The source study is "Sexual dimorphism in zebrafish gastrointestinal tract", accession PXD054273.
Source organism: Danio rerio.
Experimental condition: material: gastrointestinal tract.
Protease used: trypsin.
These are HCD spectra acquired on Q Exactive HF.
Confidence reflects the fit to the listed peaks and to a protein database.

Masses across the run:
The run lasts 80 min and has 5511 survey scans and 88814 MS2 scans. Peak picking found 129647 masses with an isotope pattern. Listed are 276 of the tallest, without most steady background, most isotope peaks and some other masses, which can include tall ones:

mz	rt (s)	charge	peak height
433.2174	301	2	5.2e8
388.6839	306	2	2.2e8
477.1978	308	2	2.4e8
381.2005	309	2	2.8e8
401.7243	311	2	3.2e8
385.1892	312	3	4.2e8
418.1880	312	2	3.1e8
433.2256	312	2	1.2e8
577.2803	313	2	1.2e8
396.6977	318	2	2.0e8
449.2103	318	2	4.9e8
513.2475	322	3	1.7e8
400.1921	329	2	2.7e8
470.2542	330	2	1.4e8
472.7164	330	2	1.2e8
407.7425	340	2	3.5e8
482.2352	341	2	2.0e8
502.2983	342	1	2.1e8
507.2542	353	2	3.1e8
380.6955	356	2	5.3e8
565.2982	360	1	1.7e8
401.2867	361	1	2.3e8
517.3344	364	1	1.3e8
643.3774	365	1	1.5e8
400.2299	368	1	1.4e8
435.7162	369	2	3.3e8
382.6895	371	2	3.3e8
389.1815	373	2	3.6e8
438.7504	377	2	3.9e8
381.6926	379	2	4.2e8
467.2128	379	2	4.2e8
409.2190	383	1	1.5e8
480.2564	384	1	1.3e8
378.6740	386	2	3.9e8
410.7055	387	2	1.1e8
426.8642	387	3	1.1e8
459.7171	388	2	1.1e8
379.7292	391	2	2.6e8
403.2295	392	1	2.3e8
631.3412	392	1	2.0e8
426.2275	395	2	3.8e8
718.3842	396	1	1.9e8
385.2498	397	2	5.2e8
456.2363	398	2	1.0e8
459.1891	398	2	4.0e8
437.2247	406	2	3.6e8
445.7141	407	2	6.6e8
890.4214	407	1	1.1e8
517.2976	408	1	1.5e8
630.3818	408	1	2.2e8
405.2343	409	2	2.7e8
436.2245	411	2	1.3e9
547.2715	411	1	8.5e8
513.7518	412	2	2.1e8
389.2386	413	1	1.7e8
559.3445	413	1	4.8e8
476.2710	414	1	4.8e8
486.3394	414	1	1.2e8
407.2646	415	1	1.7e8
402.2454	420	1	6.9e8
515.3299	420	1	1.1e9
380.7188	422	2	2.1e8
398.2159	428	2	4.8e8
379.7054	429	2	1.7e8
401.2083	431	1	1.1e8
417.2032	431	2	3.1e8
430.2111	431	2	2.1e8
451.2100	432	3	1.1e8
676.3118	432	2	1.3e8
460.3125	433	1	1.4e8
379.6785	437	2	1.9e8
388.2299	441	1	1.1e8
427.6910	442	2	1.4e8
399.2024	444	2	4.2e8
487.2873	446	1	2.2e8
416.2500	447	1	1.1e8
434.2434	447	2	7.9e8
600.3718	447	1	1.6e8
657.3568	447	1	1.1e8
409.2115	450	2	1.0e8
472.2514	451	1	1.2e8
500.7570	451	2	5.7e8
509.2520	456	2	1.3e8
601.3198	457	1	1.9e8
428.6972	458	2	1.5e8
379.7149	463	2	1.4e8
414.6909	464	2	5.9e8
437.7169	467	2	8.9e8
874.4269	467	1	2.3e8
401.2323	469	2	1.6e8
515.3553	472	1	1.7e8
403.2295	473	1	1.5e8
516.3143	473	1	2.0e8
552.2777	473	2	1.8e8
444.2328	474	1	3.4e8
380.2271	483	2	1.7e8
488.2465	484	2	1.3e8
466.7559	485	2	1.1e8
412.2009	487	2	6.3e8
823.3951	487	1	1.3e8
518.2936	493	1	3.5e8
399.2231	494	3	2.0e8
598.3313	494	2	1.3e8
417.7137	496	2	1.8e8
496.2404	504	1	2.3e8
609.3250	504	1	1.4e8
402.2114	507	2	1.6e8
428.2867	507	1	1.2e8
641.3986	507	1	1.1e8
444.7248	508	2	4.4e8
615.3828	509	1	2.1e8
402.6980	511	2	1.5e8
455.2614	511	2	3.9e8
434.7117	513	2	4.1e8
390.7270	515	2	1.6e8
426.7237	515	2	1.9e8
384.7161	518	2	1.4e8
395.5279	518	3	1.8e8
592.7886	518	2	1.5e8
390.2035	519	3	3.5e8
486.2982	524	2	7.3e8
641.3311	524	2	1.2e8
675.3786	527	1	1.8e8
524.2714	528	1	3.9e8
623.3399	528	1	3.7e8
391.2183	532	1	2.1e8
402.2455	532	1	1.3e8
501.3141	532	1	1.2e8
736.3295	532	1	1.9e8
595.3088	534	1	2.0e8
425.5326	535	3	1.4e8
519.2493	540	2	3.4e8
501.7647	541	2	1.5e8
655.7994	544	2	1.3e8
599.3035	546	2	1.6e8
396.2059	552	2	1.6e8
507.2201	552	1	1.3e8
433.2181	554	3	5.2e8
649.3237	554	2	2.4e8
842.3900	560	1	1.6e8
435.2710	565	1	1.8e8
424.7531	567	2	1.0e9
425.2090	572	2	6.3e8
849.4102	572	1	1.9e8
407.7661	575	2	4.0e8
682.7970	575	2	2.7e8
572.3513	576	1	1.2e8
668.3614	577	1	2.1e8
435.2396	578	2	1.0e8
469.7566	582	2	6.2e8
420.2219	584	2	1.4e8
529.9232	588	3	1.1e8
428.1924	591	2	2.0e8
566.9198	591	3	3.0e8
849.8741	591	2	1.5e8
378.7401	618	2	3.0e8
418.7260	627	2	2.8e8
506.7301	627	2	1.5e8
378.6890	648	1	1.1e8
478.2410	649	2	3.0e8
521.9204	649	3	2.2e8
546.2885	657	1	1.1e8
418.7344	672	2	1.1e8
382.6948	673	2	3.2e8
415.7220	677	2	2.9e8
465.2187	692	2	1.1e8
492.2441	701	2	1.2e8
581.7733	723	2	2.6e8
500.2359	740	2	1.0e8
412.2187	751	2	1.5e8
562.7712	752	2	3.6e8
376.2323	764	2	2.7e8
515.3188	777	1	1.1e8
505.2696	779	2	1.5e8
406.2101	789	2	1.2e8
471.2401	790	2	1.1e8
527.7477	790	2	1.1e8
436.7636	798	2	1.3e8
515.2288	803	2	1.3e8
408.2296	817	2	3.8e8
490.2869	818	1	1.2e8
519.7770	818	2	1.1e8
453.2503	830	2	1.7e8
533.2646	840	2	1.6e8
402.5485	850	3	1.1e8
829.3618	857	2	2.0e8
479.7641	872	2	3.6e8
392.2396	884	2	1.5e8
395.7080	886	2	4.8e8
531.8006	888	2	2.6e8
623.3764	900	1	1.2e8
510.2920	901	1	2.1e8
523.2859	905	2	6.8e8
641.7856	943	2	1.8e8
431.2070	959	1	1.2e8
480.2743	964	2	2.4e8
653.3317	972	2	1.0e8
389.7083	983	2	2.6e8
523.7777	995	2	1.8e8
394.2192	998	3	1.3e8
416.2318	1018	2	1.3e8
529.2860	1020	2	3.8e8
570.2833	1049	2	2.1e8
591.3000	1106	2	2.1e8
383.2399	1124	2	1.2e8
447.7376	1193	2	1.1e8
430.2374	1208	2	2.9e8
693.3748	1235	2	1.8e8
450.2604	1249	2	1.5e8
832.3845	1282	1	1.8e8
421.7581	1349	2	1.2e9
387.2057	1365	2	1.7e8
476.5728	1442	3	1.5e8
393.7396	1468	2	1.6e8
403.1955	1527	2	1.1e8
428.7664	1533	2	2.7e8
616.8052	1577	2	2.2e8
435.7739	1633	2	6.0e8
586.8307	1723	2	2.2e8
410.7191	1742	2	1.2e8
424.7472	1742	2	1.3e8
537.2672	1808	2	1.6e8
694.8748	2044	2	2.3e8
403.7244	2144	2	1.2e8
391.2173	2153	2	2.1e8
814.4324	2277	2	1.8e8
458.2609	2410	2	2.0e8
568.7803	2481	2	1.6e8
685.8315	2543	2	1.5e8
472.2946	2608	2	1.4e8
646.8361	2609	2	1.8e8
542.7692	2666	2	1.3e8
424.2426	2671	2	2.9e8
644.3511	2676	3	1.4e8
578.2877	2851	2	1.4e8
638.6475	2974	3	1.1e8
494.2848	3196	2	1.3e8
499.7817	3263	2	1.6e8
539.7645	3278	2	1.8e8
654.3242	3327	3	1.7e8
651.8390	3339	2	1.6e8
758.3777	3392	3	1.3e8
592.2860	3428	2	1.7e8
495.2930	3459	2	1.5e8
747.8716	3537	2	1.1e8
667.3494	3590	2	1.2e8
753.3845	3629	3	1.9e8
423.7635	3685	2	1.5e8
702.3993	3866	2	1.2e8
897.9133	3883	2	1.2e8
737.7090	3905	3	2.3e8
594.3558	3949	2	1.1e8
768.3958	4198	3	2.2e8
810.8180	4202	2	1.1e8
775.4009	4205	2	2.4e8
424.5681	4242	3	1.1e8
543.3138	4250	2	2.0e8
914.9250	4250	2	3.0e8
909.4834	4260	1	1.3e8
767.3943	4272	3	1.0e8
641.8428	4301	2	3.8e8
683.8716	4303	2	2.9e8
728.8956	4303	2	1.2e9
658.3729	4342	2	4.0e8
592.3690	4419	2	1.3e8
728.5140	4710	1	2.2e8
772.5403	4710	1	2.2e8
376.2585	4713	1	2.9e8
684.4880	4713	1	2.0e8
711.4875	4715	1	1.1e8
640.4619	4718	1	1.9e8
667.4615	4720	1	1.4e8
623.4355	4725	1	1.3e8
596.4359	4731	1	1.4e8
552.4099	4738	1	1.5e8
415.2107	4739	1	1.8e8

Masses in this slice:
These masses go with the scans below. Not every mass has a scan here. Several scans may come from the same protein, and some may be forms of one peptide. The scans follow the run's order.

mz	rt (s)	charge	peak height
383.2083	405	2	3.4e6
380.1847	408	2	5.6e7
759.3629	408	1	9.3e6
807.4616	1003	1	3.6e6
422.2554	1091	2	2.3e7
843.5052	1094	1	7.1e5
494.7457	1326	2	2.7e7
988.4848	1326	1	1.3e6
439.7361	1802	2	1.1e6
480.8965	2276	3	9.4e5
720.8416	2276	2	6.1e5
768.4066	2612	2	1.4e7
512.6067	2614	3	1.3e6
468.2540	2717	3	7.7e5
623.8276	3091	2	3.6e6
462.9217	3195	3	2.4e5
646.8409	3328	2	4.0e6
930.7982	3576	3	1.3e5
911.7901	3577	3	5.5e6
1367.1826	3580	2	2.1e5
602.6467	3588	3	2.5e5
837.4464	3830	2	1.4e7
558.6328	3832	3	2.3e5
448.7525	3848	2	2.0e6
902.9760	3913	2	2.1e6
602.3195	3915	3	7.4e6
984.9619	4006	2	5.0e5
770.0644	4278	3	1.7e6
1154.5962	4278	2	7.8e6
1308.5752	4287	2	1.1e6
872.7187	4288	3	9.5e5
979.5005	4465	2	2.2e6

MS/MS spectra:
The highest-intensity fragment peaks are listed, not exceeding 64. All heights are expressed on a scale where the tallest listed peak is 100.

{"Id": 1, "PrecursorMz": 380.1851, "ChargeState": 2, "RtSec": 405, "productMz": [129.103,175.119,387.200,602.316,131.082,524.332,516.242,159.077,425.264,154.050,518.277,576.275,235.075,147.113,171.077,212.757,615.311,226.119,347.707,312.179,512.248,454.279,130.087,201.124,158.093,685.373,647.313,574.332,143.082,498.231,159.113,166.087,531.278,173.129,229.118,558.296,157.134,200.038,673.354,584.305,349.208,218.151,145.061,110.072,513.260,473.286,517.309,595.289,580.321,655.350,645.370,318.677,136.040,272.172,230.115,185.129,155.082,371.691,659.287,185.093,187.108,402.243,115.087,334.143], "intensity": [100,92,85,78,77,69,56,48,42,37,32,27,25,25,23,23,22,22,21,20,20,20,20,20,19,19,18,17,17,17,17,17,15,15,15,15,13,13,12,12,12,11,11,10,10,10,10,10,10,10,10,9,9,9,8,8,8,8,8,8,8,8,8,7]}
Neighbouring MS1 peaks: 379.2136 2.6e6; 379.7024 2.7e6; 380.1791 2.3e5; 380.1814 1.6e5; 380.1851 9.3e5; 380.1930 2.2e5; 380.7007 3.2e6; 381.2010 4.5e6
Best candidate: GSVEPDR
Assignment confidence: 90%
Alternative assignments: none
Protein: Aminopeptidase NAALADL1 (naaladl1, A2BGQ8)
Identified fragments: 175.119 is y1 | 387.200 is y3 | 516.242 is y4 | 615.311 is y5 | 226.119 is b3-H2O | 158.093 is y1-NH3 | 498.231 is y4-H2O | 145.061 is b2

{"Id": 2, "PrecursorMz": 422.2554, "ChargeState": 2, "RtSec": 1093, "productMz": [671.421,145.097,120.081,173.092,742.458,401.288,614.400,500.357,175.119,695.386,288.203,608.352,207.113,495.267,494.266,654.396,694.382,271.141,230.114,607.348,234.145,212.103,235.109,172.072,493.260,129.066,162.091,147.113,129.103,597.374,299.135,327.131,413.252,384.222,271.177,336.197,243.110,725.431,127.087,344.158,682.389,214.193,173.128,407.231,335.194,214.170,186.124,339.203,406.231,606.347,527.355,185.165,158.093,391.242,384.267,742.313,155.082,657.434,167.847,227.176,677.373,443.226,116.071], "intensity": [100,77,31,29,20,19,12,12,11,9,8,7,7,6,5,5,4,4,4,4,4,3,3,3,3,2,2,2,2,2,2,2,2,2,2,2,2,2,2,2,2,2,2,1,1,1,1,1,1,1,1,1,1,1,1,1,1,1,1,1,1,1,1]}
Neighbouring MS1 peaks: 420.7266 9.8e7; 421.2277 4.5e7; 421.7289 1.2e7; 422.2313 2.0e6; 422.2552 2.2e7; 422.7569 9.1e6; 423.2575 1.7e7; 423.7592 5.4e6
Best candidate: TAGNVLLR
Assignment confidence: 99%
Alternative assignments: none
Protein: Aminopeptidase NAALADL1 (naaladl1, A2BGQ8)
Identified fragments: 671.421 is y6 | 145.097 is a2 | 173.092 is b2 | 742.458 is y7 | 401.288 is y3 | 614.400 is y5 | 500.357 is y4 | 175.119 is y1 | 288.203 is y2 | 654.396 is y6-NH3 | 271.141 is internal GNV | 230.114 is b3 | 212.103 is b3-H2O | 172.072 is internal GN | 129.066 is internal AG | 597.374 is y5-NH3 | 327.131 is b4-NH3 | 413.252 is parent-H2O(2+) | 384.222 is internal GNVL | 271.177 is y2-NH3 | 243.110 is internal AGN | 725.431 is y7-NH3 | 344.158 is b4 | 158.093 is y1-NH3 | 155.082 is b2-H2O | 227.176 is internal LL | 443.226 is b5
Probably co-isolated: FSISATSK [z=2] - 147.113 is y1 | 234.145 is y2 | 235.109 is b2 | 335.194 is y3 | 406.231 is y4 | 493.260 is y5 | 606.347 is y6

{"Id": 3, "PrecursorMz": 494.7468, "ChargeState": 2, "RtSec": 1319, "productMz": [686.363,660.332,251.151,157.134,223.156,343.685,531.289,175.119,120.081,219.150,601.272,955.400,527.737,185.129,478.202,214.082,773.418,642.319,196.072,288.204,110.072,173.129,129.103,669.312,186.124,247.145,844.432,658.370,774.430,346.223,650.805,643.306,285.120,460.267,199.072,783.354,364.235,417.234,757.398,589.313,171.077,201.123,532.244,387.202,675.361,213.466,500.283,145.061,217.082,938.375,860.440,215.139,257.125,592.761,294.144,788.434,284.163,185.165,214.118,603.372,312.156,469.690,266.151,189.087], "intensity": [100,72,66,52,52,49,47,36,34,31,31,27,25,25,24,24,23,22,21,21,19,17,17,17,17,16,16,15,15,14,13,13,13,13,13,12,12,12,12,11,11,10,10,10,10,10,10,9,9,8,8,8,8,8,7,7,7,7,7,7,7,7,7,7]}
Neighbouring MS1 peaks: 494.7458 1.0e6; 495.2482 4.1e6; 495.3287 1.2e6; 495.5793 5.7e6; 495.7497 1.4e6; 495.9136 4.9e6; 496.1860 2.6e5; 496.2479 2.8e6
Best candidate: GSSAPEWVR
Assignment confidence: 98%
Alternative assignments: none
Protein: Aminopeptidase NAALADL1 (naaladl1, A2BGQ8)
Identified fragments: 686.363 is y5 | 343.685 is y5(2+) | 175.119 is y1 | 214.082 is b3-H2O | 844.432 is y7 | 285.120 is b4-H2O | 460.267 is y3 | 757.398 is y6 | 589.313 is y4 | 145.061 is b2

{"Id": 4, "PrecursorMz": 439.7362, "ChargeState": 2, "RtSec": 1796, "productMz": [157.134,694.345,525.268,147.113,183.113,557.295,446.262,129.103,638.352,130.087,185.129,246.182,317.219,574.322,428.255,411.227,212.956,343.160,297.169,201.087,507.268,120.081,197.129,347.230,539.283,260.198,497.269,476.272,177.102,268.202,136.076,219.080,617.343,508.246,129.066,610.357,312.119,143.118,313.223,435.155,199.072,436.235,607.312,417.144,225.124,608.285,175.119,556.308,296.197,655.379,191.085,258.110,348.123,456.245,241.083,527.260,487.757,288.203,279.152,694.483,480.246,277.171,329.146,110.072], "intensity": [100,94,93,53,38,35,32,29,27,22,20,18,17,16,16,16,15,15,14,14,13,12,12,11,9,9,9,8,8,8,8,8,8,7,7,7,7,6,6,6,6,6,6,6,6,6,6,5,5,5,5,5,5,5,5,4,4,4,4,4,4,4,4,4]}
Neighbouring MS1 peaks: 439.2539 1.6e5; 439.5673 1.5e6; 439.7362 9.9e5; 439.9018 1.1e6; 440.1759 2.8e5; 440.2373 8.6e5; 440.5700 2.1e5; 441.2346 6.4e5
Best candidate: AISMESLK
Assignment confidence: 99%
Alternative assignments: none
Protein: Aminopeptidase NAALADL1 (naaladl1, A2BGQ8)
Identified fragments: 157.134 is a2 | 694.345 is y6 | 147.113 is y1 | 129.103 is y1-H2O | 130.087 is y1-NH3 | 185.129 is b2 | 347.230 is y3 | 260.198 is y2 | 476.272 is y4 | 435.155 is internal SMES | 607.312 is y5 | 348.123 is internal SME

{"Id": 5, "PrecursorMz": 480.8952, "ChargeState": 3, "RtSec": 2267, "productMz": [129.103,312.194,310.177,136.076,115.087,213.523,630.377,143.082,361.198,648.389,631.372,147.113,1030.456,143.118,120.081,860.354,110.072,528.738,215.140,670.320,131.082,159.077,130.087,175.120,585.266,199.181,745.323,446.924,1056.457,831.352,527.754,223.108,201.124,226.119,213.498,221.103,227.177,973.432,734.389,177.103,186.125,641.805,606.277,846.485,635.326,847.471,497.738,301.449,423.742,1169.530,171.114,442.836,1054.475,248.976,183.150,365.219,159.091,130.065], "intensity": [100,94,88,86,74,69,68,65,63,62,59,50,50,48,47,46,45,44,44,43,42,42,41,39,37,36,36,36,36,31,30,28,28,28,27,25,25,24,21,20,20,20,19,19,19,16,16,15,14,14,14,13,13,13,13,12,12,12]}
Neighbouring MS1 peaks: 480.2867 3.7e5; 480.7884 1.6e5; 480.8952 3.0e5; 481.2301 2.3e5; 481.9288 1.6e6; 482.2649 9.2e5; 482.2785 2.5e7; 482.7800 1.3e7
Best candidate: TGLDSAWREDYK
Assignment confidence: 99%
Alternative assignments: none
Protein: Aminopeptidase NAALADL1 (naaladl1, A2BGQ8)
Identified fragments: 129.103 is y1-H2O | 310.177 is y2 | 136.076 is Imm-Y | 147.113 is y1 | 670.320 is y11(2+) | 131.082 is a2 | 159.077 is b2 | 130.087 is y1-NH3 | 585.266 is y9(2+) | 527.754 is y8(2+) | 641.805 is y10(2+) | 1169.530 is y9 | 159.091 is Imm-W

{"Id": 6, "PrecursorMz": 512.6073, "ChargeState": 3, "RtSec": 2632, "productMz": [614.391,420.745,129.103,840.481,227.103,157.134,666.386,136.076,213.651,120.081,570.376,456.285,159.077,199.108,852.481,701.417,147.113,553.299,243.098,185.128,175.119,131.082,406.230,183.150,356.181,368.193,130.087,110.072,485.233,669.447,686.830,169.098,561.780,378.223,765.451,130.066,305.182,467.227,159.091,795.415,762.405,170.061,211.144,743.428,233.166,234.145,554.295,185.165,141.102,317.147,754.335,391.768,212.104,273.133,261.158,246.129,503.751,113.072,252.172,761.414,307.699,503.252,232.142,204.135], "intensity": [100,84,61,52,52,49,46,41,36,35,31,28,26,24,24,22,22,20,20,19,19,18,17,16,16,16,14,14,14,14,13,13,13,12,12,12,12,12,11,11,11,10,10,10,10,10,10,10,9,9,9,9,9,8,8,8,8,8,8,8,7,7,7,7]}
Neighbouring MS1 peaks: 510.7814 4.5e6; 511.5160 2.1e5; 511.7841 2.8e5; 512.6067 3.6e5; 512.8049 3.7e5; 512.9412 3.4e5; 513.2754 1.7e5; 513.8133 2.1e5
Best candidate: ASASPAAQSVLFTASK
Assignment confidence: 99%
Alternative assignments: none
Protein: Aminopeptidase NAALADL1 (naaladl1, A2BGQ8)
Identified fragments: 129.103 is y1-H2O | 666.386 is y6 | 120.081 is Imm-F | 159.077 is b2 | 852.481 is y8 | 147.113 is y1 | 553.299 is y5 | 131.082 is a2 | 406.230 is y4 | 368.193 is internal PAAQ | 130.087 is y1-NH3 | 485.233 is b6 | 765.451 is y7 | 305.182 is y3 | 467.227 is b6-H2O | 234.145 is y2 | 554.295 is internal PAAQSV | 317.147 is b4 | 754.335 is b9-NH3 | 212.104 is b3-H2O

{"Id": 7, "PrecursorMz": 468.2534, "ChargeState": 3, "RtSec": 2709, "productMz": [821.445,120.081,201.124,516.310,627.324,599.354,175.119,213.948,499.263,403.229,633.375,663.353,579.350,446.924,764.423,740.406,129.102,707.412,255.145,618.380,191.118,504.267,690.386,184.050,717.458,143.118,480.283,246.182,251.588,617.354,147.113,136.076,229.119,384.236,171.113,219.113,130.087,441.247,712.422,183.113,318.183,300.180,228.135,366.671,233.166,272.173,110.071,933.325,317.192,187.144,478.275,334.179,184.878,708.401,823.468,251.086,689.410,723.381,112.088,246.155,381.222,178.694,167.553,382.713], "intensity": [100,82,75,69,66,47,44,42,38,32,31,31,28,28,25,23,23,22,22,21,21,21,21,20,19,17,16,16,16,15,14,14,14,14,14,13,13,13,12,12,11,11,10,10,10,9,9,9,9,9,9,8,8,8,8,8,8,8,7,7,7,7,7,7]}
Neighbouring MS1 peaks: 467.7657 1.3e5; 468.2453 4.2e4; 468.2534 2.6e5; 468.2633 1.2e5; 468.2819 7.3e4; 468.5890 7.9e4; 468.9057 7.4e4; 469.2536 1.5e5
Best candidate: RINDQLM[+15.9949]LLDR
Assignment confidence: 99%
Alternative assignments: none
Protein: Aminopeptidase NAALADL1 (naaladl1, A2BGQ8)
Identified fragments: 516.310 is y4 | 627.324 is b5 | 599.354 is y5-CH4SO | 175.119 is y1 | 499.263 is b4 | 403.229 is y3 | 663.353 is y5 | 446.924 is parent-CH4SO(3+) | 740.406 is b6 | 384.236 is b3 | 723.381 is b6-NH3 | 112.088 is Imm-R-NH3

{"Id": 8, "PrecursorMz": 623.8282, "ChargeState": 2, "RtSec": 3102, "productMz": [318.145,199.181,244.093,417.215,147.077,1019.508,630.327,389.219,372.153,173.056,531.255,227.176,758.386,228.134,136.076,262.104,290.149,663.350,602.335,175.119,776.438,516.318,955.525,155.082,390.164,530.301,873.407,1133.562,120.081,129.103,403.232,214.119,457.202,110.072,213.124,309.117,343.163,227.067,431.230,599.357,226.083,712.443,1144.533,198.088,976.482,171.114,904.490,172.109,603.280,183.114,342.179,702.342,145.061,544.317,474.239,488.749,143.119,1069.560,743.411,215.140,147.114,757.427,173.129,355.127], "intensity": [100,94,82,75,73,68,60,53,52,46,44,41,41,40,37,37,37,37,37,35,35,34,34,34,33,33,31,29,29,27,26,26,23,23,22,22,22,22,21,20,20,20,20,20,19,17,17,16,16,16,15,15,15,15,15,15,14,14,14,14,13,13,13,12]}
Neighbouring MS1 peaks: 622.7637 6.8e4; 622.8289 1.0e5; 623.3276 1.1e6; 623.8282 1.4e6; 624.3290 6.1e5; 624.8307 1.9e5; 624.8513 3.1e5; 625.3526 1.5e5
Relative to scan 7, this peptide measures about 156.10 Da lighter. The peaks in common include scan 7's y1, y3, y4 and y5. Moved by the same mass: that scan's b3 to 228.134 (b2 here), b4 to 343.163 (b3 here).
Best candidate: INDQLM[+15.9949]LLDR
Assignment confidence: 99%
Alternative assignments: none
Protein: Aminopeptidase NAALADL1 (naaladl1, A2BGQ8)
Identified fragments: 1019.508 is y8 | 228.134 is b2 | 290.149 is y2 | 663.350 is y5 | 175.119 is y1 | 776.438 is y6 | 516.318 is y4 | 955.525 is y8-CH4SO | 1133.562 is y9 | 403.232 is y3 | 343.163 is b3 | 904.490 is y7 | 1069.560 is y9-CH4SO

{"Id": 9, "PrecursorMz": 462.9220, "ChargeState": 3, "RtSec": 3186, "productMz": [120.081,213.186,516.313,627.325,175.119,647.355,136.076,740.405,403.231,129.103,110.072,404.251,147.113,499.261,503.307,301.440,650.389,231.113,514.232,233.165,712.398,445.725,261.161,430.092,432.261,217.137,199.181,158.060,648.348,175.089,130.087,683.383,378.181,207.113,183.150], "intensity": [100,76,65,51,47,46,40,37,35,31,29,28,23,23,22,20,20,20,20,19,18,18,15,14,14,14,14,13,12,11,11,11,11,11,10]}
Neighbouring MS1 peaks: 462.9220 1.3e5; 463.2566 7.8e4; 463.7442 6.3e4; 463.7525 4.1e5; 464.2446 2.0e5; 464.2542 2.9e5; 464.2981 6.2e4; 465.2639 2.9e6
Relative to scan 7, this peptide measures about 15.99 Da lighter. The peaks in common include that scan's b4, b5, b6, y1, y3 and y4. Shifted by that mass: scan 7's y5 to 647.355.
Best candidate: RINDQLMLLDR
Assignment confidence: 99%
Alternative assignments: none
Protein: Aminopeptidase NAALADL1 (naaladl1, A2BGQ8)
Identified fragments: 516.313 is y4 | 627.325 is b5 | 175.119 is y1 | 647.355 is y5 | 740.405 is b6 | 403.231 is y3 | 499.261 is b4

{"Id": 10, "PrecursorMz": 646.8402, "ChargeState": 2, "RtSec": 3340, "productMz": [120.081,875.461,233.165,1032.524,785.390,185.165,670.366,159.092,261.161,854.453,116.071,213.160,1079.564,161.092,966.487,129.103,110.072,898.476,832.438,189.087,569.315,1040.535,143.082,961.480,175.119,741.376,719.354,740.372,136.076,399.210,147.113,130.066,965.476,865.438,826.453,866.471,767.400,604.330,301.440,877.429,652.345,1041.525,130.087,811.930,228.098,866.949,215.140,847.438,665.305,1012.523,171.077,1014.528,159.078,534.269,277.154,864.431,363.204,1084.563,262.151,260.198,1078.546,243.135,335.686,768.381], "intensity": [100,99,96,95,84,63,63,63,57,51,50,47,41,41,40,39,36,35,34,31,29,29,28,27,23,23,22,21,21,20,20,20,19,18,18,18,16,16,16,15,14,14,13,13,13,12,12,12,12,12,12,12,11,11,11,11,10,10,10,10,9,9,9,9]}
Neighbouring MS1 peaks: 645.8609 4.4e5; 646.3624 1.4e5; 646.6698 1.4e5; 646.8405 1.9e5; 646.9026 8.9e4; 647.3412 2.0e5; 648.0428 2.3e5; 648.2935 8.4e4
Best candidate: FLAELDTNEIK
Assignment confidence: 99%
Alternative assignments: none
Protein: Aminopeptidase NAALADL1 (naaladl1, A2BGQ8)
Identified fragments: 120.081 is Imm-F | 233.165 is a2 | 1032.524 is y9 | 261.161 is b2 | 129.103 is y1-H2O | 832.438 is y7 | 961.480 is y8 | 719.354 is y6 | 147.113 is y1 | 604.330 is y5 | 130.087 is y1-NH3 | 1014.528 is y9-H2O | 260.198 is y2

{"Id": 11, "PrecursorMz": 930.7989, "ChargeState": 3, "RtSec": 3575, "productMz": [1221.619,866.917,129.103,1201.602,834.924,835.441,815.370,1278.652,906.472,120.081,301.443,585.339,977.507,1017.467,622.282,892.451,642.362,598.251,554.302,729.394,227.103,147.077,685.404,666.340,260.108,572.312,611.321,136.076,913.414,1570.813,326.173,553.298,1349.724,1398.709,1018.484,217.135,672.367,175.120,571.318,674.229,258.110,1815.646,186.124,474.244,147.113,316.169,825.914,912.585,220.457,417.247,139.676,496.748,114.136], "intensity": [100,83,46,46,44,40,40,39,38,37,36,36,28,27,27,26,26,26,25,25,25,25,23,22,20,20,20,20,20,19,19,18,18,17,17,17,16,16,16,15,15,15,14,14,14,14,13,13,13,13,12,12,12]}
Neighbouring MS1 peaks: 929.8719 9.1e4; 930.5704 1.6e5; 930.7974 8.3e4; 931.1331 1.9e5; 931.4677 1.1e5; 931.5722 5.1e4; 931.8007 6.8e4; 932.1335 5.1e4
Best candidate: AYKPEQQD[+57.0215]PEVVQPFAAYSPAGNVK
Assignment confidence: 10%
Alternative assignments: AYK[+57.0215]PEQQDPEVVQPFAAYSPAGNVK (10%); AYKPE[+57.0215]QQDPEVVQPFAAYSPAGNVK (10%)
These differ only in where the modification sits.
Protein: Aminopeptidase NAALADL1 (naaladl1, A2BGQ8), if the peptide is right
Identified fragments (best match): 1221.619 is y12 | 129.103 is y1-H2O | 835.441 is y8 | 1278.652 is y23(2+) | 906.472 is y9 | 120.081 is Imm-F | 585.339 is y6 | 977.507 is y10 | 1017.467 is b8 | 622.282 is b10(2+) | 666.340 is y13-H2O(2+) | 611.321 is y12(2+) | 136.076 is Imm-Y | 326.173 is internal PEV | 553.298 is internal PEVVQ | 672.367 is y7 | 147.113 is y1 | 316.169 is internal PFA | 417.247 is y4

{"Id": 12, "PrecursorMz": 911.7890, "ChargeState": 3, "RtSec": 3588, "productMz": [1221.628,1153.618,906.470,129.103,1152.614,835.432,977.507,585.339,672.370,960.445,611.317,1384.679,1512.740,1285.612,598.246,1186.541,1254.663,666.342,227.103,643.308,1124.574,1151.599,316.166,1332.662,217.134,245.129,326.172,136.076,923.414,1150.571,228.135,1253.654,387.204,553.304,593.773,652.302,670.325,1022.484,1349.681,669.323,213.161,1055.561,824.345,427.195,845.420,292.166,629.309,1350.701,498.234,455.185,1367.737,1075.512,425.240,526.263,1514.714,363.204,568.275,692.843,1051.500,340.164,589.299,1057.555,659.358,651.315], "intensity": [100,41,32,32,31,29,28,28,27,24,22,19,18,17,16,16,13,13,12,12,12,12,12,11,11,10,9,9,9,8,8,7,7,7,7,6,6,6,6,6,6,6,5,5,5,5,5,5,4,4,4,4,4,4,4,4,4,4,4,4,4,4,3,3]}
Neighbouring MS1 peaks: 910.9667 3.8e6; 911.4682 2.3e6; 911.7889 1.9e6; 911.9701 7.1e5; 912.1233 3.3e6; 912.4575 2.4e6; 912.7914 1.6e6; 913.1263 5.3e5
Best candidate: AYKPEQQDPEVVQPFAAYSPAGNVK
Assignment confidence: 99%
Alternative assignments: none
Protein: Aminopeptidase NAALADL1 (naaladl1, A2BGQ8)
Identified fragments: 1221.628 is y12 | 906.470 is y9 | 129.103 is y1-H2O | 835.432 is y8 | 977.507 is y10 | 585.339 is y6 | 672.370 is y7 | 960.445 is b8 | 611.317 is y12(2+) | 1384.679 is b12 | 1512.740 is b13 | 1285.612 is b11 | 598.246 is internal PEQQD | 1186.541 is b10 | 666.342 is y13-H2O(2+) | 227.103 is internal PE | 643.308 is b11(2+) | 1124.574 is y11 | 316.166 is internal PFA | 1332.662 is y13-NH3 | 217.134 is internal PF-CO | 245.129 is internal PF | 326.172 is internal PEV | 136.076 is Imm-Y | 228.135 is internal VQ | 387.204 is internal PFAA | 593.773 is b10(2+) | 1349.681 is y13 | 845.420 is b7 | 292.166 is internal YK | 425.240 is internal PEVV | 363.204 is b3 | 692.843 is b12(2+) | 340.164 is internal PAGN | 589.299 is b5

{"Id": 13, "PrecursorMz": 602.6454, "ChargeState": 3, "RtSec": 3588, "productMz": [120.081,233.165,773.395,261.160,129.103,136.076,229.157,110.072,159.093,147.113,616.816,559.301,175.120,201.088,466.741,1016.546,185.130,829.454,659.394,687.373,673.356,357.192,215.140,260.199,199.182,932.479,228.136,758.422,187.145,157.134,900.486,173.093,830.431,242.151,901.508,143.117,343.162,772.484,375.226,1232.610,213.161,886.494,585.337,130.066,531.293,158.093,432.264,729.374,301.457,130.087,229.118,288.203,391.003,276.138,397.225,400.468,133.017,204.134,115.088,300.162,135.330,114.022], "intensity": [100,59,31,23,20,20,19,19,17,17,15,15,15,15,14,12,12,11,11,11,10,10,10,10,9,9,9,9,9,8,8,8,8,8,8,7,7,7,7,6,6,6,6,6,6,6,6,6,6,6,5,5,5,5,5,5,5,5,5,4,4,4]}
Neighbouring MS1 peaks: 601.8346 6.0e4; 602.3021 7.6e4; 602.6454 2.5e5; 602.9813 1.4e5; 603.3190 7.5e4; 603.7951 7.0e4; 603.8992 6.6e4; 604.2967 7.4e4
Best candidate: FLAELDTN[+0.9840]EIKENLR
Assignment confidence: 98%
Alternative assignments: none
Protein: Aminopeptidase NAALADL1 (naaladl1, A2BGQ8)
Identified fragments: 120.081 is Imm-F | 233.165 is a2 | 773.395 is y13(2+) | 261.160 is b2 | 616.816 is y10(2+) | 559.301 is y9(2+) | 175.120 is y1 | 201.088 is internal AE | 1016.546 is y8 | 185.130 is internal LA | 659.394 is y5 | 673.356 is y11(2+) | 228.136 is internal NL | 157.134 is internal LA-CO | 173.093 is internal AE-CO | 901.508 is y7 | 772.484 is y6 | 1232.610 is y10 | 531.293 is y4 | 158.093 is y1-NH3 | 729.374 is y12-NH3(2+) | 229.118 is internal LD | 288.203 is y2

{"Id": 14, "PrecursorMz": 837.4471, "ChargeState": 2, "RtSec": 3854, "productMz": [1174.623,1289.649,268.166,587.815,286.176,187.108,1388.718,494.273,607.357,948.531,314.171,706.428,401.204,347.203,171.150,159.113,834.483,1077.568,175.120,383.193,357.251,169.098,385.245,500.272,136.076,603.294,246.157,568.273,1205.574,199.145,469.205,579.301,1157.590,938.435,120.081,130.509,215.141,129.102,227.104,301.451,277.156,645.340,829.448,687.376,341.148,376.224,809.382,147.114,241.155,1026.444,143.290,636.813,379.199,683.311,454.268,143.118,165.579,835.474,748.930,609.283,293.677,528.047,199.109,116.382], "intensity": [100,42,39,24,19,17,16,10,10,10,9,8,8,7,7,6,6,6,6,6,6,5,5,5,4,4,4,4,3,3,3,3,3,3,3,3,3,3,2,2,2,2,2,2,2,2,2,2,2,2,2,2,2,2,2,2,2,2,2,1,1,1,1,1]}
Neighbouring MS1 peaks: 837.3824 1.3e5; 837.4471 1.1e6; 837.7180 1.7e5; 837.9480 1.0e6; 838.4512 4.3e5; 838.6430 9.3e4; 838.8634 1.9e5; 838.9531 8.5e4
Best candidate: VSVVDPENQVLFTAR
Assignment confidence: 99%
Alternative assignments: none
Protein: Aminopeptidase NAALADL1 (naaladl1, A2BGQ8)
Identified fragments: 1174.623 is y10 | 1289.649 is y11 | 268.166 is b3-H2O | 587.815 is y10(2+) | 286.176 is b3 | 187.108 is b2 | 1388.718 is y12 | 494.273 is y4 | 607.357 is y5 | 948.531 is y8 | 314.171 is internal VVD | 706.428 is y6 | 401.204 is internal SVVD | 347.203 is y3 | 171.150 is internal VV-CO | 159.113 is a2 | 834.483 is y7 | 1077.568 is y9 | 175.120 is y1 | 357.251 is a4 | 169.098 is b2-H2O | 385.245 is b4 | 500.272 is b5 | 246.157 is y2 | 568.273 is internal PENQV | 199.145 is internal VV | 469.205 is internal PENQ | 579.301 is y10-NH3(2+) | 1157.590 is y10-NH3 | 120.081 is Imm-F | 227.104 is internal PE | 341.148 is internal PEN | 636.813 is y11-NH3(2+) | 199.109 is internal PE-CO

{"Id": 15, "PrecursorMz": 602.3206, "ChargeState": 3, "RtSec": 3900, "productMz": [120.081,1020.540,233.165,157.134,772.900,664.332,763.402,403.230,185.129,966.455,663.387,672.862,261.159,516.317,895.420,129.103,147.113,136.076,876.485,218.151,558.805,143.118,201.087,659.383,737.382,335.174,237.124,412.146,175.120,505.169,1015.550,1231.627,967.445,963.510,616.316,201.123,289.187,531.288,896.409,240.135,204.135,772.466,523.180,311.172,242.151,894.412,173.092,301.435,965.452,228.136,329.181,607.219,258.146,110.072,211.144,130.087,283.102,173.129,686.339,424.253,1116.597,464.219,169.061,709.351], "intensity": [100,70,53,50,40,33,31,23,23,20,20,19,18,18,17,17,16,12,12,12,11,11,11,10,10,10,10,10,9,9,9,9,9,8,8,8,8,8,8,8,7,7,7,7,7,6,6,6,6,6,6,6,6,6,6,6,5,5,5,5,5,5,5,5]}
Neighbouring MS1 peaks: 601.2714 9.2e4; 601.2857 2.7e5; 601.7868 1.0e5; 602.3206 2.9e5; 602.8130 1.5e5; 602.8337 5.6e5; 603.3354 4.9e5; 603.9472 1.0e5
Compared with scan 13, this peptide measures about 0.97 Da lighter. Shared peaks include scan 13's b2, y1, y4, y5 and y6. Shifted by that mass, divided by the ion's charge: scan 13's y8 to 1015.550, y9(2+) to 558.805, y10 to 1231.627, y10(2+) to 616.316, y11(2+) to 672.862.
Best candidate: FLAELDTNEIKENLR
Assignment confidence: 99%
Alternative assignments: none
Protein: Aminopeptidase NAALADL1 (naaladl1, A2BGQ8)
Identified fragments: 120.081 is Imm-F | 233.165 is a2 | 772.900 is y13(2+) | 672.862 is y11(2+) | 261.159 is b2 | 558.805 is y9(2+) | 659.383 is y5 | 737.382 is y12(2+) | 175.120 is y1 | 1015.550 is y8 | 1231.627 is y10 | 616.316 is y10(2+) | 531.288 is y4 | 772.466 is y6 | 1116.597 is y9

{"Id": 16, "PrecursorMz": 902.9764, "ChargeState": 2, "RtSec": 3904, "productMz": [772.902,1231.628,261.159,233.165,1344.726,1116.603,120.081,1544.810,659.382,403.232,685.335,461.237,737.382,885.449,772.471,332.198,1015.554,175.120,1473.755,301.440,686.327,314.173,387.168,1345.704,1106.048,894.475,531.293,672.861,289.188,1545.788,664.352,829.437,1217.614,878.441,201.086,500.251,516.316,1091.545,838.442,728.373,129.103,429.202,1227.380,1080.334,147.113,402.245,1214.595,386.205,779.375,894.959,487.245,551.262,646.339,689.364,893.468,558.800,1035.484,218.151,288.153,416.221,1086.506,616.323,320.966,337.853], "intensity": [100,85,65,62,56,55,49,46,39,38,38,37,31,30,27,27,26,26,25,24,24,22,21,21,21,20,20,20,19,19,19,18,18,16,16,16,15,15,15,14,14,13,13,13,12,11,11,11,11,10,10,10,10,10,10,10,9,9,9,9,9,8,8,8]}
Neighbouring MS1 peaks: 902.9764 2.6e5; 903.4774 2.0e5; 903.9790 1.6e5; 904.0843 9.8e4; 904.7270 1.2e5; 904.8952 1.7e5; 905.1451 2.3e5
Same neutral mass as scan 15, in a different charge state and at about the same time. Recurring here: that scan's y8, y9, y9(2+), y10, y10(2+), y11(2+), y12(2+) and y13(2+).
Best candidate: FLAELDTNEIKENLR
Assignment confidence: 99%
Alternative assignments: none
Protein: Aminopeptidase NAALADL1 (naaladl1, A2BGQ8)
Identified fragments: 772.902 is y13(2+) | 1231.628 is y10 | 261.159 is b2 | 233.165 is a2 | 1344.726 is y11 | 1116.603 is y9 | 120.081 is Imm-F | 1544.810 is y13 | 659.382 is y5 | 461.237 is b4 | 737.382 is y12(2+) | 772.471 is y6 | 332.198 is b3 | 1015.554 is y8 | 175.120 is y1 | 1473.755 is y12 | 314.173 is internal LAE | 894.475 is parent-NH3(2+) | 531.293 is y4 | 672.861 is y11(2+) | 664.352 is y11-NH3(2+) | 829.437 is y14(2+) | 201.086 is internal AE | 728.373 is y12-H2O(2+) | 429.202 is internal AELD | 402.245 is y3 | 1214.595 is y10-NH3 | 689.364 is b6 | 558.800 is y9(2+) | 616.323 is y10(2+)

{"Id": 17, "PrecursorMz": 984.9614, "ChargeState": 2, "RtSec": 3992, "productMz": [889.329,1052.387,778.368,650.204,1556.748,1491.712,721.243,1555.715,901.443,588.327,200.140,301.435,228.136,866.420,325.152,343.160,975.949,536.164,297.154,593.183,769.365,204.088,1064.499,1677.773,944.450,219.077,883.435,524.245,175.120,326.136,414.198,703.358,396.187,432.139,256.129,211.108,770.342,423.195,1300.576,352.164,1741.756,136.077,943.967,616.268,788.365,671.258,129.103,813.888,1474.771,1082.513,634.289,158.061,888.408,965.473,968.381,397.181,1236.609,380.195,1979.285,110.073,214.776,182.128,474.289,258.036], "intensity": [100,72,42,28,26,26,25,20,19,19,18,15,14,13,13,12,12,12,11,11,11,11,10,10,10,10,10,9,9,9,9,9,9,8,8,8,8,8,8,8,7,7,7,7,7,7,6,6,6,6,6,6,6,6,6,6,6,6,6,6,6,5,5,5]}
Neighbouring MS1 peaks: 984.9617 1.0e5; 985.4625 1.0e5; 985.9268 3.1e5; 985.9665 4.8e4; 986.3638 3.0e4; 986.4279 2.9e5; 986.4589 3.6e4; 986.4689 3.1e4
Best candidate: QVDAPGTTM[+15.9949]SVYDNWIR
Assignment confidence: 99%
Alternative assignments: none
Protein: Aminopeptidase NAALADL1 (naaladl1, A2BGQ8)
Identified fragments: 778.368 is y13(2+) | 1555.715 is y13 | 588.327 is y4 | 200.140 is a2 | 228.136 is b2 | 866.420 is y6 | 325.152 is b3-H2O | 343.160 is b3 | 975.949 is parent-H2O(2+) | 769.365 is y13-H2O(2+) | 175.120 is y1 | 326.136 is b3-NH3 | 414.198 is b4 | 703.358 is y5 | 396.187 is b4-H2O | 256.129 is internal PGT | 211.108 is b2-NH3 | 1300.576 is y10 | 1741.756 is y15 | 136.077 is Imm-Y | 813.888 is y14(2+) | 965.473 is y7 | 1236.609 is y10-CH4SO | 474.289 is y3

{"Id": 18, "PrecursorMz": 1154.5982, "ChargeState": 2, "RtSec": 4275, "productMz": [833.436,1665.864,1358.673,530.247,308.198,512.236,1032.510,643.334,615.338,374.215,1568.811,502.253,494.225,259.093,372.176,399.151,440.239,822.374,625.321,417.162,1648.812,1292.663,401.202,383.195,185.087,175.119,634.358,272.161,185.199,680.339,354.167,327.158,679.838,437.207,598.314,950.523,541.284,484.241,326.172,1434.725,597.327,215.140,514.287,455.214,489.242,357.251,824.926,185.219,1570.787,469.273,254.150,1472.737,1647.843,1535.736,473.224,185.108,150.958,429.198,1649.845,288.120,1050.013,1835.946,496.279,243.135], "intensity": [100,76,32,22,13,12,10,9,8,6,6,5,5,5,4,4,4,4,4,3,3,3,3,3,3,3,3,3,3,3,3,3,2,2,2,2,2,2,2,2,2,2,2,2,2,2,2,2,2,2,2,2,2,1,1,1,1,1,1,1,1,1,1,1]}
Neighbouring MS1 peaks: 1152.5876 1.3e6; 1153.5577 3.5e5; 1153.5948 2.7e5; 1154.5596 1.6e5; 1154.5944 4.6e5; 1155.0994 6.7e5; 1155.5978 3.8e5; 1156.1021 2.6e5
Best candidate: EEITGIPPIPTQPIGFEDAQR
Assignment confidence: 99%
Alternative assignments: none
Protein: Aminopeptidase NAALADL1 (naaladl1, A2BGQ8)
Identified fragments: 833.436 is y15(2+) | 1665.864 is y15 | 1358.673 is y12 | 530.247 is b5 | 308.198 is internal IPP | 512.236 is b5-H2O | 1032.510 is y9 | 643.334 is b6 | 615.338 is a6 | 374.215 is y3 | 1568.811 is y14 | 502.253 is a5 | 259.093 is b2 | 372.176 is b3 | 822.374 is y7 | 625.321 is b6-H2O | 401.202 is internal EITG | 175.119 is y1 | 634.358 is internal PPIPTQ | 272.161 is internal ITG | 680.339 is y12(2+)+i | 354.167 is b3-H2O | 679.838 is y12(2+) | 950.523 is b9 | 215.140 is internal IT | 455.214 is b4-H2O | 489.242 is y4 | 824.926 is y15-NH3(2+) | 254.150 is internal ITG-H2O | 1647.843 is y15-H2O | 473.224 is b4 | 243.135 is internal EI

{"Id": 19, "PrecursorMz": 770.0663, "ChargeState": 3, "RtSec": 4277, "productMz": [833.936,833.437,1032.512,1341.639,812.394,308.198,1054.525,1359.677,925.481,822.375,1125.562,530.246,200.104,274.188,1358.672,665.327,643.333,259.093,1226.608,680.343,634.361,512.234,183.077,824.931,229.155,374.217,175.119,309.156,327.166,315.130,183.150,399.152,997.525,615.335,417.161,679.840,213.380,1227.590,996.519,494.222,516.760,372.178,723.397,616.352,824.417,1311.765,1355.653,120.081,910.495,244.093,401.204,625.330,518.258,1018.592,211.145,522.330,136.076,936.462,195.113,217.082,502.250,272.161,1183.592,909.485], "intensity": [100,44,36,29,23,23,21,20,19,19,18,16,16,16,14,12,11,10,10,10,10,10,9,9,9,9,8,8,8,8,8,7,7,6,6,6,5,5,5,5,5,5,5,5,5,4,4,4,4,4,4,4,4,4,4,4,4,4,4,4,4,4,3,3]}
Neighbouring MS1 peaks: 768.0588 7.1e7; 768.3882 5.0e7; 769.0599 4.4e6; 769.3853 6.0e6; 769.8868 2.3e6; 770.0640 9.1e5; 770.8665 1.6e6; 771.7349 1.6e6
The same neutral mass as scan 18, in a different charge state and at about the same time. The peaks in common include that scan's b6, y1, y3, y7, y9, y12, y12(2+) and y15(2+).
Best candidate: EEITGIPPIPTQPIGFEDAQR
Assignment confidence: 90%
Alternative assignments: none
Protein: Aminopeptidase NAALADL1 (naaladl1, A2BGQ8)
Identified fragments: 833.437 is y15(2+) | 1032.512 is y9 | 1341.639 is y12-NH3 | 308.198 is internal IPP | 1359.677 is y12+i | 822.375 is y7 | 530.246 is b5 | 1358.672 is y12 | 643.333 is b6 | 259.093 is b2 | 634.361 is internal PPIPTQ | 512.234 is b5-H2O | 374.217 is y3 | 175.119 is y1 | 309.156 is internal PTQ-H2O | 327.166 is internal PTQ | 615.335 is a6 | 679.840 is y12(2+) | 516.760 is y9(2+) | 372.178 is b3 | 120.081 is Imm-F | 401.204 is internal EITG | 502.250 is a5 | 272.161 is internal ITG | 909.485 is y17-H2O(2+)
Probably co-isolated: AQDTAELFFEDVR [z=2] - 200.104 is b2 | 274.188 is y2 | 315.130 is b3 | 518.258 is y4 | 665.327 is y5 | 812.394 is y6 | 925.481 is y7 | 1054.525 is y8 | 1125.562 is y9 | 1226.608 is y10

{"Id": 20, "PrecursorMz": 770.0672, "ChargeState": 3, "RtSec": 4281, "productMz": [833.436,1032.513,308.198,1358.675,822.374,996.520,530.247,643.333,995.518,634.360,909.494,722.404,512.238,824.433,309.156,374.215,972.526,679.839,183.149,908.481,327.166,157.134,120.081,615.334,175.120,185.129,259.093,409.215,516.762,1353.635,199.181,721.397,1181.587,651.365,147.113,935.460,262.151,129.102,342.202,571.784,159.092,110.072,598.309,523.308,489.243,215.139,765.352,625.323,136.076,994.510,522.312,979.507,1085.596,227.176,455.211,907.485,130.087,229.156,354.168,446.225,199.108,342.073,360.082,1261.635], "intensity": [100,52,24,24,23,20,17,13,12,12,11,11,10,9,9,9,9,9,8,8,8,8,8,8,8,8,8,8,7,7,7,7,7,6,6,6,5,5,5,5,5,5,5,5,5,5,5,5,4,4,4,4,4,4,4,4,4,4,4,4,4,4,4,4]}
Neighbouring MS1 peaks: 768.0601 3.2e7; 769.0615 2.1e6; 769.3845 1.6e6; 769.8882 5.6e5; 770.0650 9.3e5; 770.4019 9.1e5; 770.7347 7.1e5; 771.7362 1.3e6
The same neutral mass as scan 18, at another charge and at about the same time. The peaks in common include that scan's y1, y3, y4, y7, y9, y12, y12(2+) and y15(2+).
Best candidate: EEITGIPPIPTQPIGFEDAQR
Assignment confidence: 99%
Alternative assignments: none
Protein: Aminopeptidase NAALADL1 (naaladl1, A2BGQ8)
Identified fragments: 833.436 is y15(2+) | 1032.513 is y9 | 308.198 is internal IPP | 1358.675 is y12 | 822.374 is y7 | 530.247 is b5 | 643.333 is b6 | 634.360 is internal PPIPTQ | 512.238 is b5-H2O | 824.433 is y15-H2O(2+) | 309.156 is internal PTQ-H2O | 374.215 is y3 | 679.839 is y12(2+) | 327.166 is internal PTQ | 120.081 is Imm-F | 615.334 is a6 | 175.120 is y1 | 259.093 is b2 | 516.762 is y9(2+) | 935.460 is y8 | 571.784 is y10-H2O(2+) | 489.243 is y4 | 215.139 is internal IT | 765.352 is y6 | 625.323 is b6-H2O | 455.211 is b4-H2O | 354.168 is b3-H2O | 199.108 is internal PT

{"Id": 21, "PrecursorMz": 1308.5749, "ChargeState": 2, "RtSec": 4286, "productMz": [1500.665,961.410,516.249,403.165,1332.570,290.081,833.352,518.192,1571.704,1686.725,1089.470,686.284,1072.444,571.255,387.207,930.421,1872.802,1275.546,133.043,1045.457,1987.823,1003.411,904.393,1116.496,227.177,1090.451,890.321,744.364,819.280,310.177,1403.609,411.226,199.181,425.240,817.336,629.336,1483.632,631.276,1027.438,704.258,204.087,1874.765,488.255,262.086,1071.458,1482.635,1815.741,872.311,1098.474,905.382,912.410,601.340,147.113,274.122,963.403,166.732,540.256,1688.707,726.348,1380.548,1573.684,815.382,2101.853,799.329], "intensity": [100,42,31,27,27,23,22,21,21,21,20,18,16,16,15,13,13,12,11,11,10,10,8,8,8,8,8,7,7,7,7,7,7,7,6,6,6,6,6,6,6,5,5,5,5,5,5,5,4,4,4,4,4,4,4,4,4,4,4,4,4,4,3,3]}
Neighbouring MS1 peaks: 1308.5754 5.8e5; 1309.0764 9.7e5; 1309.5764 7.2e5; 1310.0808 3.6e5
Best candidate: LIC[+57.0215]ELDGEDAPAGWQGAFDC[+57.0215]TYK
Assignment confidence: 99%
Alternative assignments: none
Protein: Aminopeptidase NAALADL1 (naaladl1, A2BGQ8)
Identified fragments: 1500.665 is y13 | 961.410 is y8 | 516.249 is b4 | 403.165 is internal IC[+57.0215]E | 1332.570 is y11 | 290.081 is internal C[+57.0215]E | 833.352 is y6 | 518.192 is internal C[+57.0215]ELD | 1571.704 is y14 | 1686.725 is y15 | 1089.470 is y9 | 686.284 is y5 | 1072.444 is y9-NH3 | 571.255 is y4 | 387.207 is b3 | 930.421 is b8 | 1872.802 is y17 | 1275.546 is y10 | 133.043 is Imm-C(cam) | 1045.457 is b9 | 1987.823 is y18 | 904.393 is y7 | 1116.496 is b10 | 227.177 is b2 | 744.364 is b6 | 310.177 is y2 | 1403.609 is y12 | 411.226 is y3 | 199.181 is a2 | 629.336 is b5 | 1483.632 is y13-NH3 | 1027.438 is b9-H2O | 488.255 is a4 | 262.086 is internal C[+57.0215]T | 1071.458 is y9-H2O | 1098.474 is b10-H2O | 912.410 is b8-H2O | 601.340 is a5 | 147.113 is y1 | 274.122 is internal IC[+57.0215] | 540.256 is internal PAGWQ | 726.348 is b6-H2O

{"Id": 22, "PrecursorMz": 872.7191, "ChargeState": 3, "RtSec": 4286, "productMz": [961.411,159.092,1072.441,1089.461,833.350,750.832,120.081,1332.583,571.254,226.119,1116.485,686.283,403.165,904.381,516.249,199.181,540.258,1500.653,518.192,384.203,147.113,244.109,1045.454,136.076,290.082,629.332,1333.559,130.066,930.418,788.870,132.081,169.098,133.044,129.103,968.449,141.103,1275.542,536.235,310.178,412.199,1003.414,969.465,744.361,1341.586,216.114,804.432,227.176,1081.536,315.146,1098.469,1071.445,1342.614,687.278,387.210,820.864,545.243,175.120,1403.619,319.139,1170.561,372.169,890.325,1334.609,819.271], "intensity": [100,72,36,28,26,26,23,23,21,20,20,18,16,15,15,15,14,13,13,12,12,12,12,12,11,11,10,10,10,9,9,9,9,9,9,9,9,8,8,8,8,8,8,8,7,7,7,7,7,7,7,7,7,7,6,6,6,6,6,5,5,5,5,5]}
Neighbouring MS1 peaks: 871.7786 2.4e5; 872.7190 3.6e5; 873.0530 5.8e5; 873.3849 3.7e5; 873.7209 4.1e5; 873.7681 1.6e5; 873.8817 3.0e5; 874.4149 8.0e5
Same neutral mass as scan 21, in a different charge state and at about the same time. Shared peaks include that scan's y6, y7, y8, y9, y10, y11, y12 and y13.
Best candidate: LIC[+57.0215]ELDGEDAPAGWQGAFDC[+57.0215]TYK
Assignment confidence: 99%
Alternative assignments: none
Protein: Aminopeptidase NAALADL1 (naaladl1, A2BGQ8)
Identified fragments: 961.411 is y8 | 159.092 is Imm-W | 1072.441 is y9-NH3 | 1089.461 is y9 | 833.350 is y6 | 750.832 is y13(2+) | 120.081 is Imm-F | 1332.583 is y11 | 571.254 is y4 | 226.119 is internal PAG | 1116.485 is b10 | 686.283 is y5 | 403.165 is internal IC[+57.0215]E | 904.381 is y7 | 516.249 is b4 | 199.181 is a2 | 540.258 is internal PAGWQ | 1500.653 is y13 | 518.192 is internal C[+57.0215]ELD | 147.113 is y1 | 244.109 is internal GW | 1045.454 is b9 | 136.076 is Imm-Y | 290.082 is internal C[+57.0215]E | 629.332 is b5 | 930.418 is b8 | 169.098 is internal AP | 133.044 is Imm-C(cam) | 129.103 is y1-H2O | 141.103 is internal AP-CO | 1275.542 is y10 | 536.235 is y9-H2O(2+) | 310.178 is y2 | 412.199 is internal PAGW | 744.361 is b6 | 1341.586 is b13 | 216.114 is internal GW-CO | 227.176 is b2 | 315.146 is internal WQ | 1098.469 is b10-H2O | 1071.445 is y9-H2O | 387.210 is b3 | 545.243 is y9(2+) | 1403.619 is y12 | 372.169 is internal GWQ

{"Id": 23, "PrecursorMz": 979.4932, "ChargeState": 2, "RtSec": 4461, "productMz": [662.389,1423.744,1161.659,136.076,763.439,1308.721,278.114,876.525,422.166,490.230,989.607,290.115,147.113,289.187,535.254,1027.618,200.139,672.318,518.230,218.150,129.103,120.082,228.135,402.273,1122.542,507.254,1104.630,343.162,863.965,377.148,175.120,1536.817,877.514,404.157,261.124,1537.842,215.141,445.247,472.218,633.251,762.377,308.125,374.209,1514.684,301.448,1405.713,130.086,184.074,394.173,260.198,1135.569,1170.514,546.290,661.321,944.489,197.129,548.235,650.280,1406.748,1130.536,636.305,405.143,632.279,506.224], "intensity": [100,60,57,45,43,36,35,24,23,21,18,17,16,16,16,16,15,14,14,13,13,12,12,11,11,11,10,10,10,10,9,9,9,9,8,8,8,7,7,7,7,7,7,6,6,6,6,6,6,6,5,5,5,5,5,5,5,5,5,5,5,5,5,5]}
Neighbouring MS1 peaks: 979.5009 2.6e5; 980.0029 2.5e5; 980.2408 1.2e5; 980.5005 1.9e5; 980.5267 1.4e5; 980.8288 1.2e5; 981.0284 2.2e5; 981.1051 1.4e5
Best candidate: GSYNIDFGDLLTPYLAAK
Assignment confidence: 90%
Alternative assignments: none
Protein: Aminopeptidase NAALADL1 (naaladl1, A2BGQ8)
Identified fragments: 662.389 is y6 | 1423.744 is y13 | 1161.659 is y11 | 136.076 is Imm-Y | 763.439 is y7 | 1308.721 is y12 | 278.114 is internal YN | 876.525 is y8 | 422.166 is b4 | 490.230 is internal NIDF | 989.607 is y9 | 290.115 is b3-H2O | 147.113 is y1 | 289.187 is y3 | 535.254 is b5 | 200.139 is y2-H2O | 518.230 is b5-NH3 | 218.150 is y2 | 129.103 is y1-H2O | 120.082 is Imm-F | 228.135 is internal NI | 402.273 is y4 | 507.254 is a5 | 1104.630 is y10 | 343.162 is internal NID | 1536.817 is y14 | 404.157 is b4-H2O | 261.124 is internal PY | 215.141 is internal LT | 445.247 is internal PYLA | 633.251 is b6-NH3 | 308.125 is b3 | 374.209 is internal PYL | 130.086 is y1-NH3 | 394.173 is a4 | 197.129 is internal LT-H2O | 650.280 is b6 | 405.143 is b4-NH3 | 632.279 is b6-H2O | 506.224 is internal YNID

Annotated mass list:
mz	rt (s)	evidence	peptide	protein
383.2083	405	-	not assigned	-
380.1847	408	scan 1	GSVEPDR	naaladl1
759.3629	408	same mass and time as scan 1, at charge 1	GSVEPDR	naaladl1
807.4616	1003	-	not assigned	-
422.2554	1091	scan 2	TAGNVLLR	naaladl1
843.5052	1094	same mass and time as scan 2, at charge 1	TAGNVLLR	naaladl1
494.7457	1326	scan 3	GSSAPEWVR	naaladl1
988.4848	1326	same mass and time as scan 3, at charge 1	GSSAPEWVR	naaladl1
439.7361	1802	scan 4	AISMESLK	naaladl1
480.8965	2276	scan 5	TGLDSAWREDYK	naaladl1
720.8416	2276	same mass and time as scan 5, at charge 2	TGLDSAWREDYK	naaladl1
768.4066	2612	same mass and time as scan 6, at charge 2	ASASPAAQSVLFTASK	naaladl1
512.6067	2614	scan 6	ASASPAAQSVLFTASK	naaladl1
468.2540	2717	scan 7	RINDQLM[+15.9949]LLDR	naaladl1
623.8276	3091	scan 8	INDQLM[+15.9949]LLDR	naaladl1
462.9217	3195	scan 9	RINDQLMLLDR	naaladl1
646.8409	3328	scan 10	FLAELDTNEIK	naaladl1
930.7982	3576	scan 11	AYKPEQQD[+57.0215]PEVVQPFAAYSPAGNVK (only a guess)	naaladl1, if the peptide is right
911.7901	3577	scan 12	AYKPEQQDPEVVQPFAAYSPAGNVK	naaladl1
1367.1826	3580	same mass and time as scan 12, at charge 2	AYKPEQQDPEVVQPFAAYSPAGNVK	naaladl1
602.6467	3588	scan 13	FLAELDTN[+0.9840]EIKENLR	naaladl1
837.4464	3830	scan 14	VSVVDPENQVLFTAR	naaladl1
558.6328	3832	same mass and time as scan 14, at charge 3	VSVVDPENQVLFTAR	naaladl1
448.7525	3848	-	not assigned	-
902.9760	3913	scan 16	FLAELDTNEIKENLR	naaladl1
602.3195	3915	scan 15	FLAELDTNEIKENLR	naaladl1
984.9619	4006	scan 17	QVDAPGTTM[+15.9949]SVYDNWIR	naaladl1
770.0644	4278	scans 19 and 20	EEITGIPPIPTQPIGFEDAQR	naaladl1
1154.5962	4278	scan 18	EEITGIPPIPTQPIGFEDAQR	naaladl1
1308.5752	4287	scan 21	LIC[+57.0215]ELDGEDAPAGWQGAFDC[+57.0215]TYK	naaladl1
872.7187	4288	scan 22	LIC[+57.0215]ELDGEDAPAGWQGAFDC[+57.0215]TYK	naaladl1
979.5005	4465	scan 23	GSYNIDFGDLLTPYLAAK	naaladl1

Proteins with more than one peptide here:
- Scans 1, 2, 3, 4, 5, 6, 7, 8, 9, 10, 12, 13, 14, 15, 16, 17, 18, 19, 20, 21, 22 and 23: 16 peptides of Aminopeptidase NAALADL1 (naaladl1, A2BGQ8). These scans cover residues 30-38, 52-66, 96-107, 121-135, 140-164, 250-267, 276-319, 358-364, 459-491, 574-581, 618-625 and 657-667 of its 740 residues. Scan 11 may belong here too.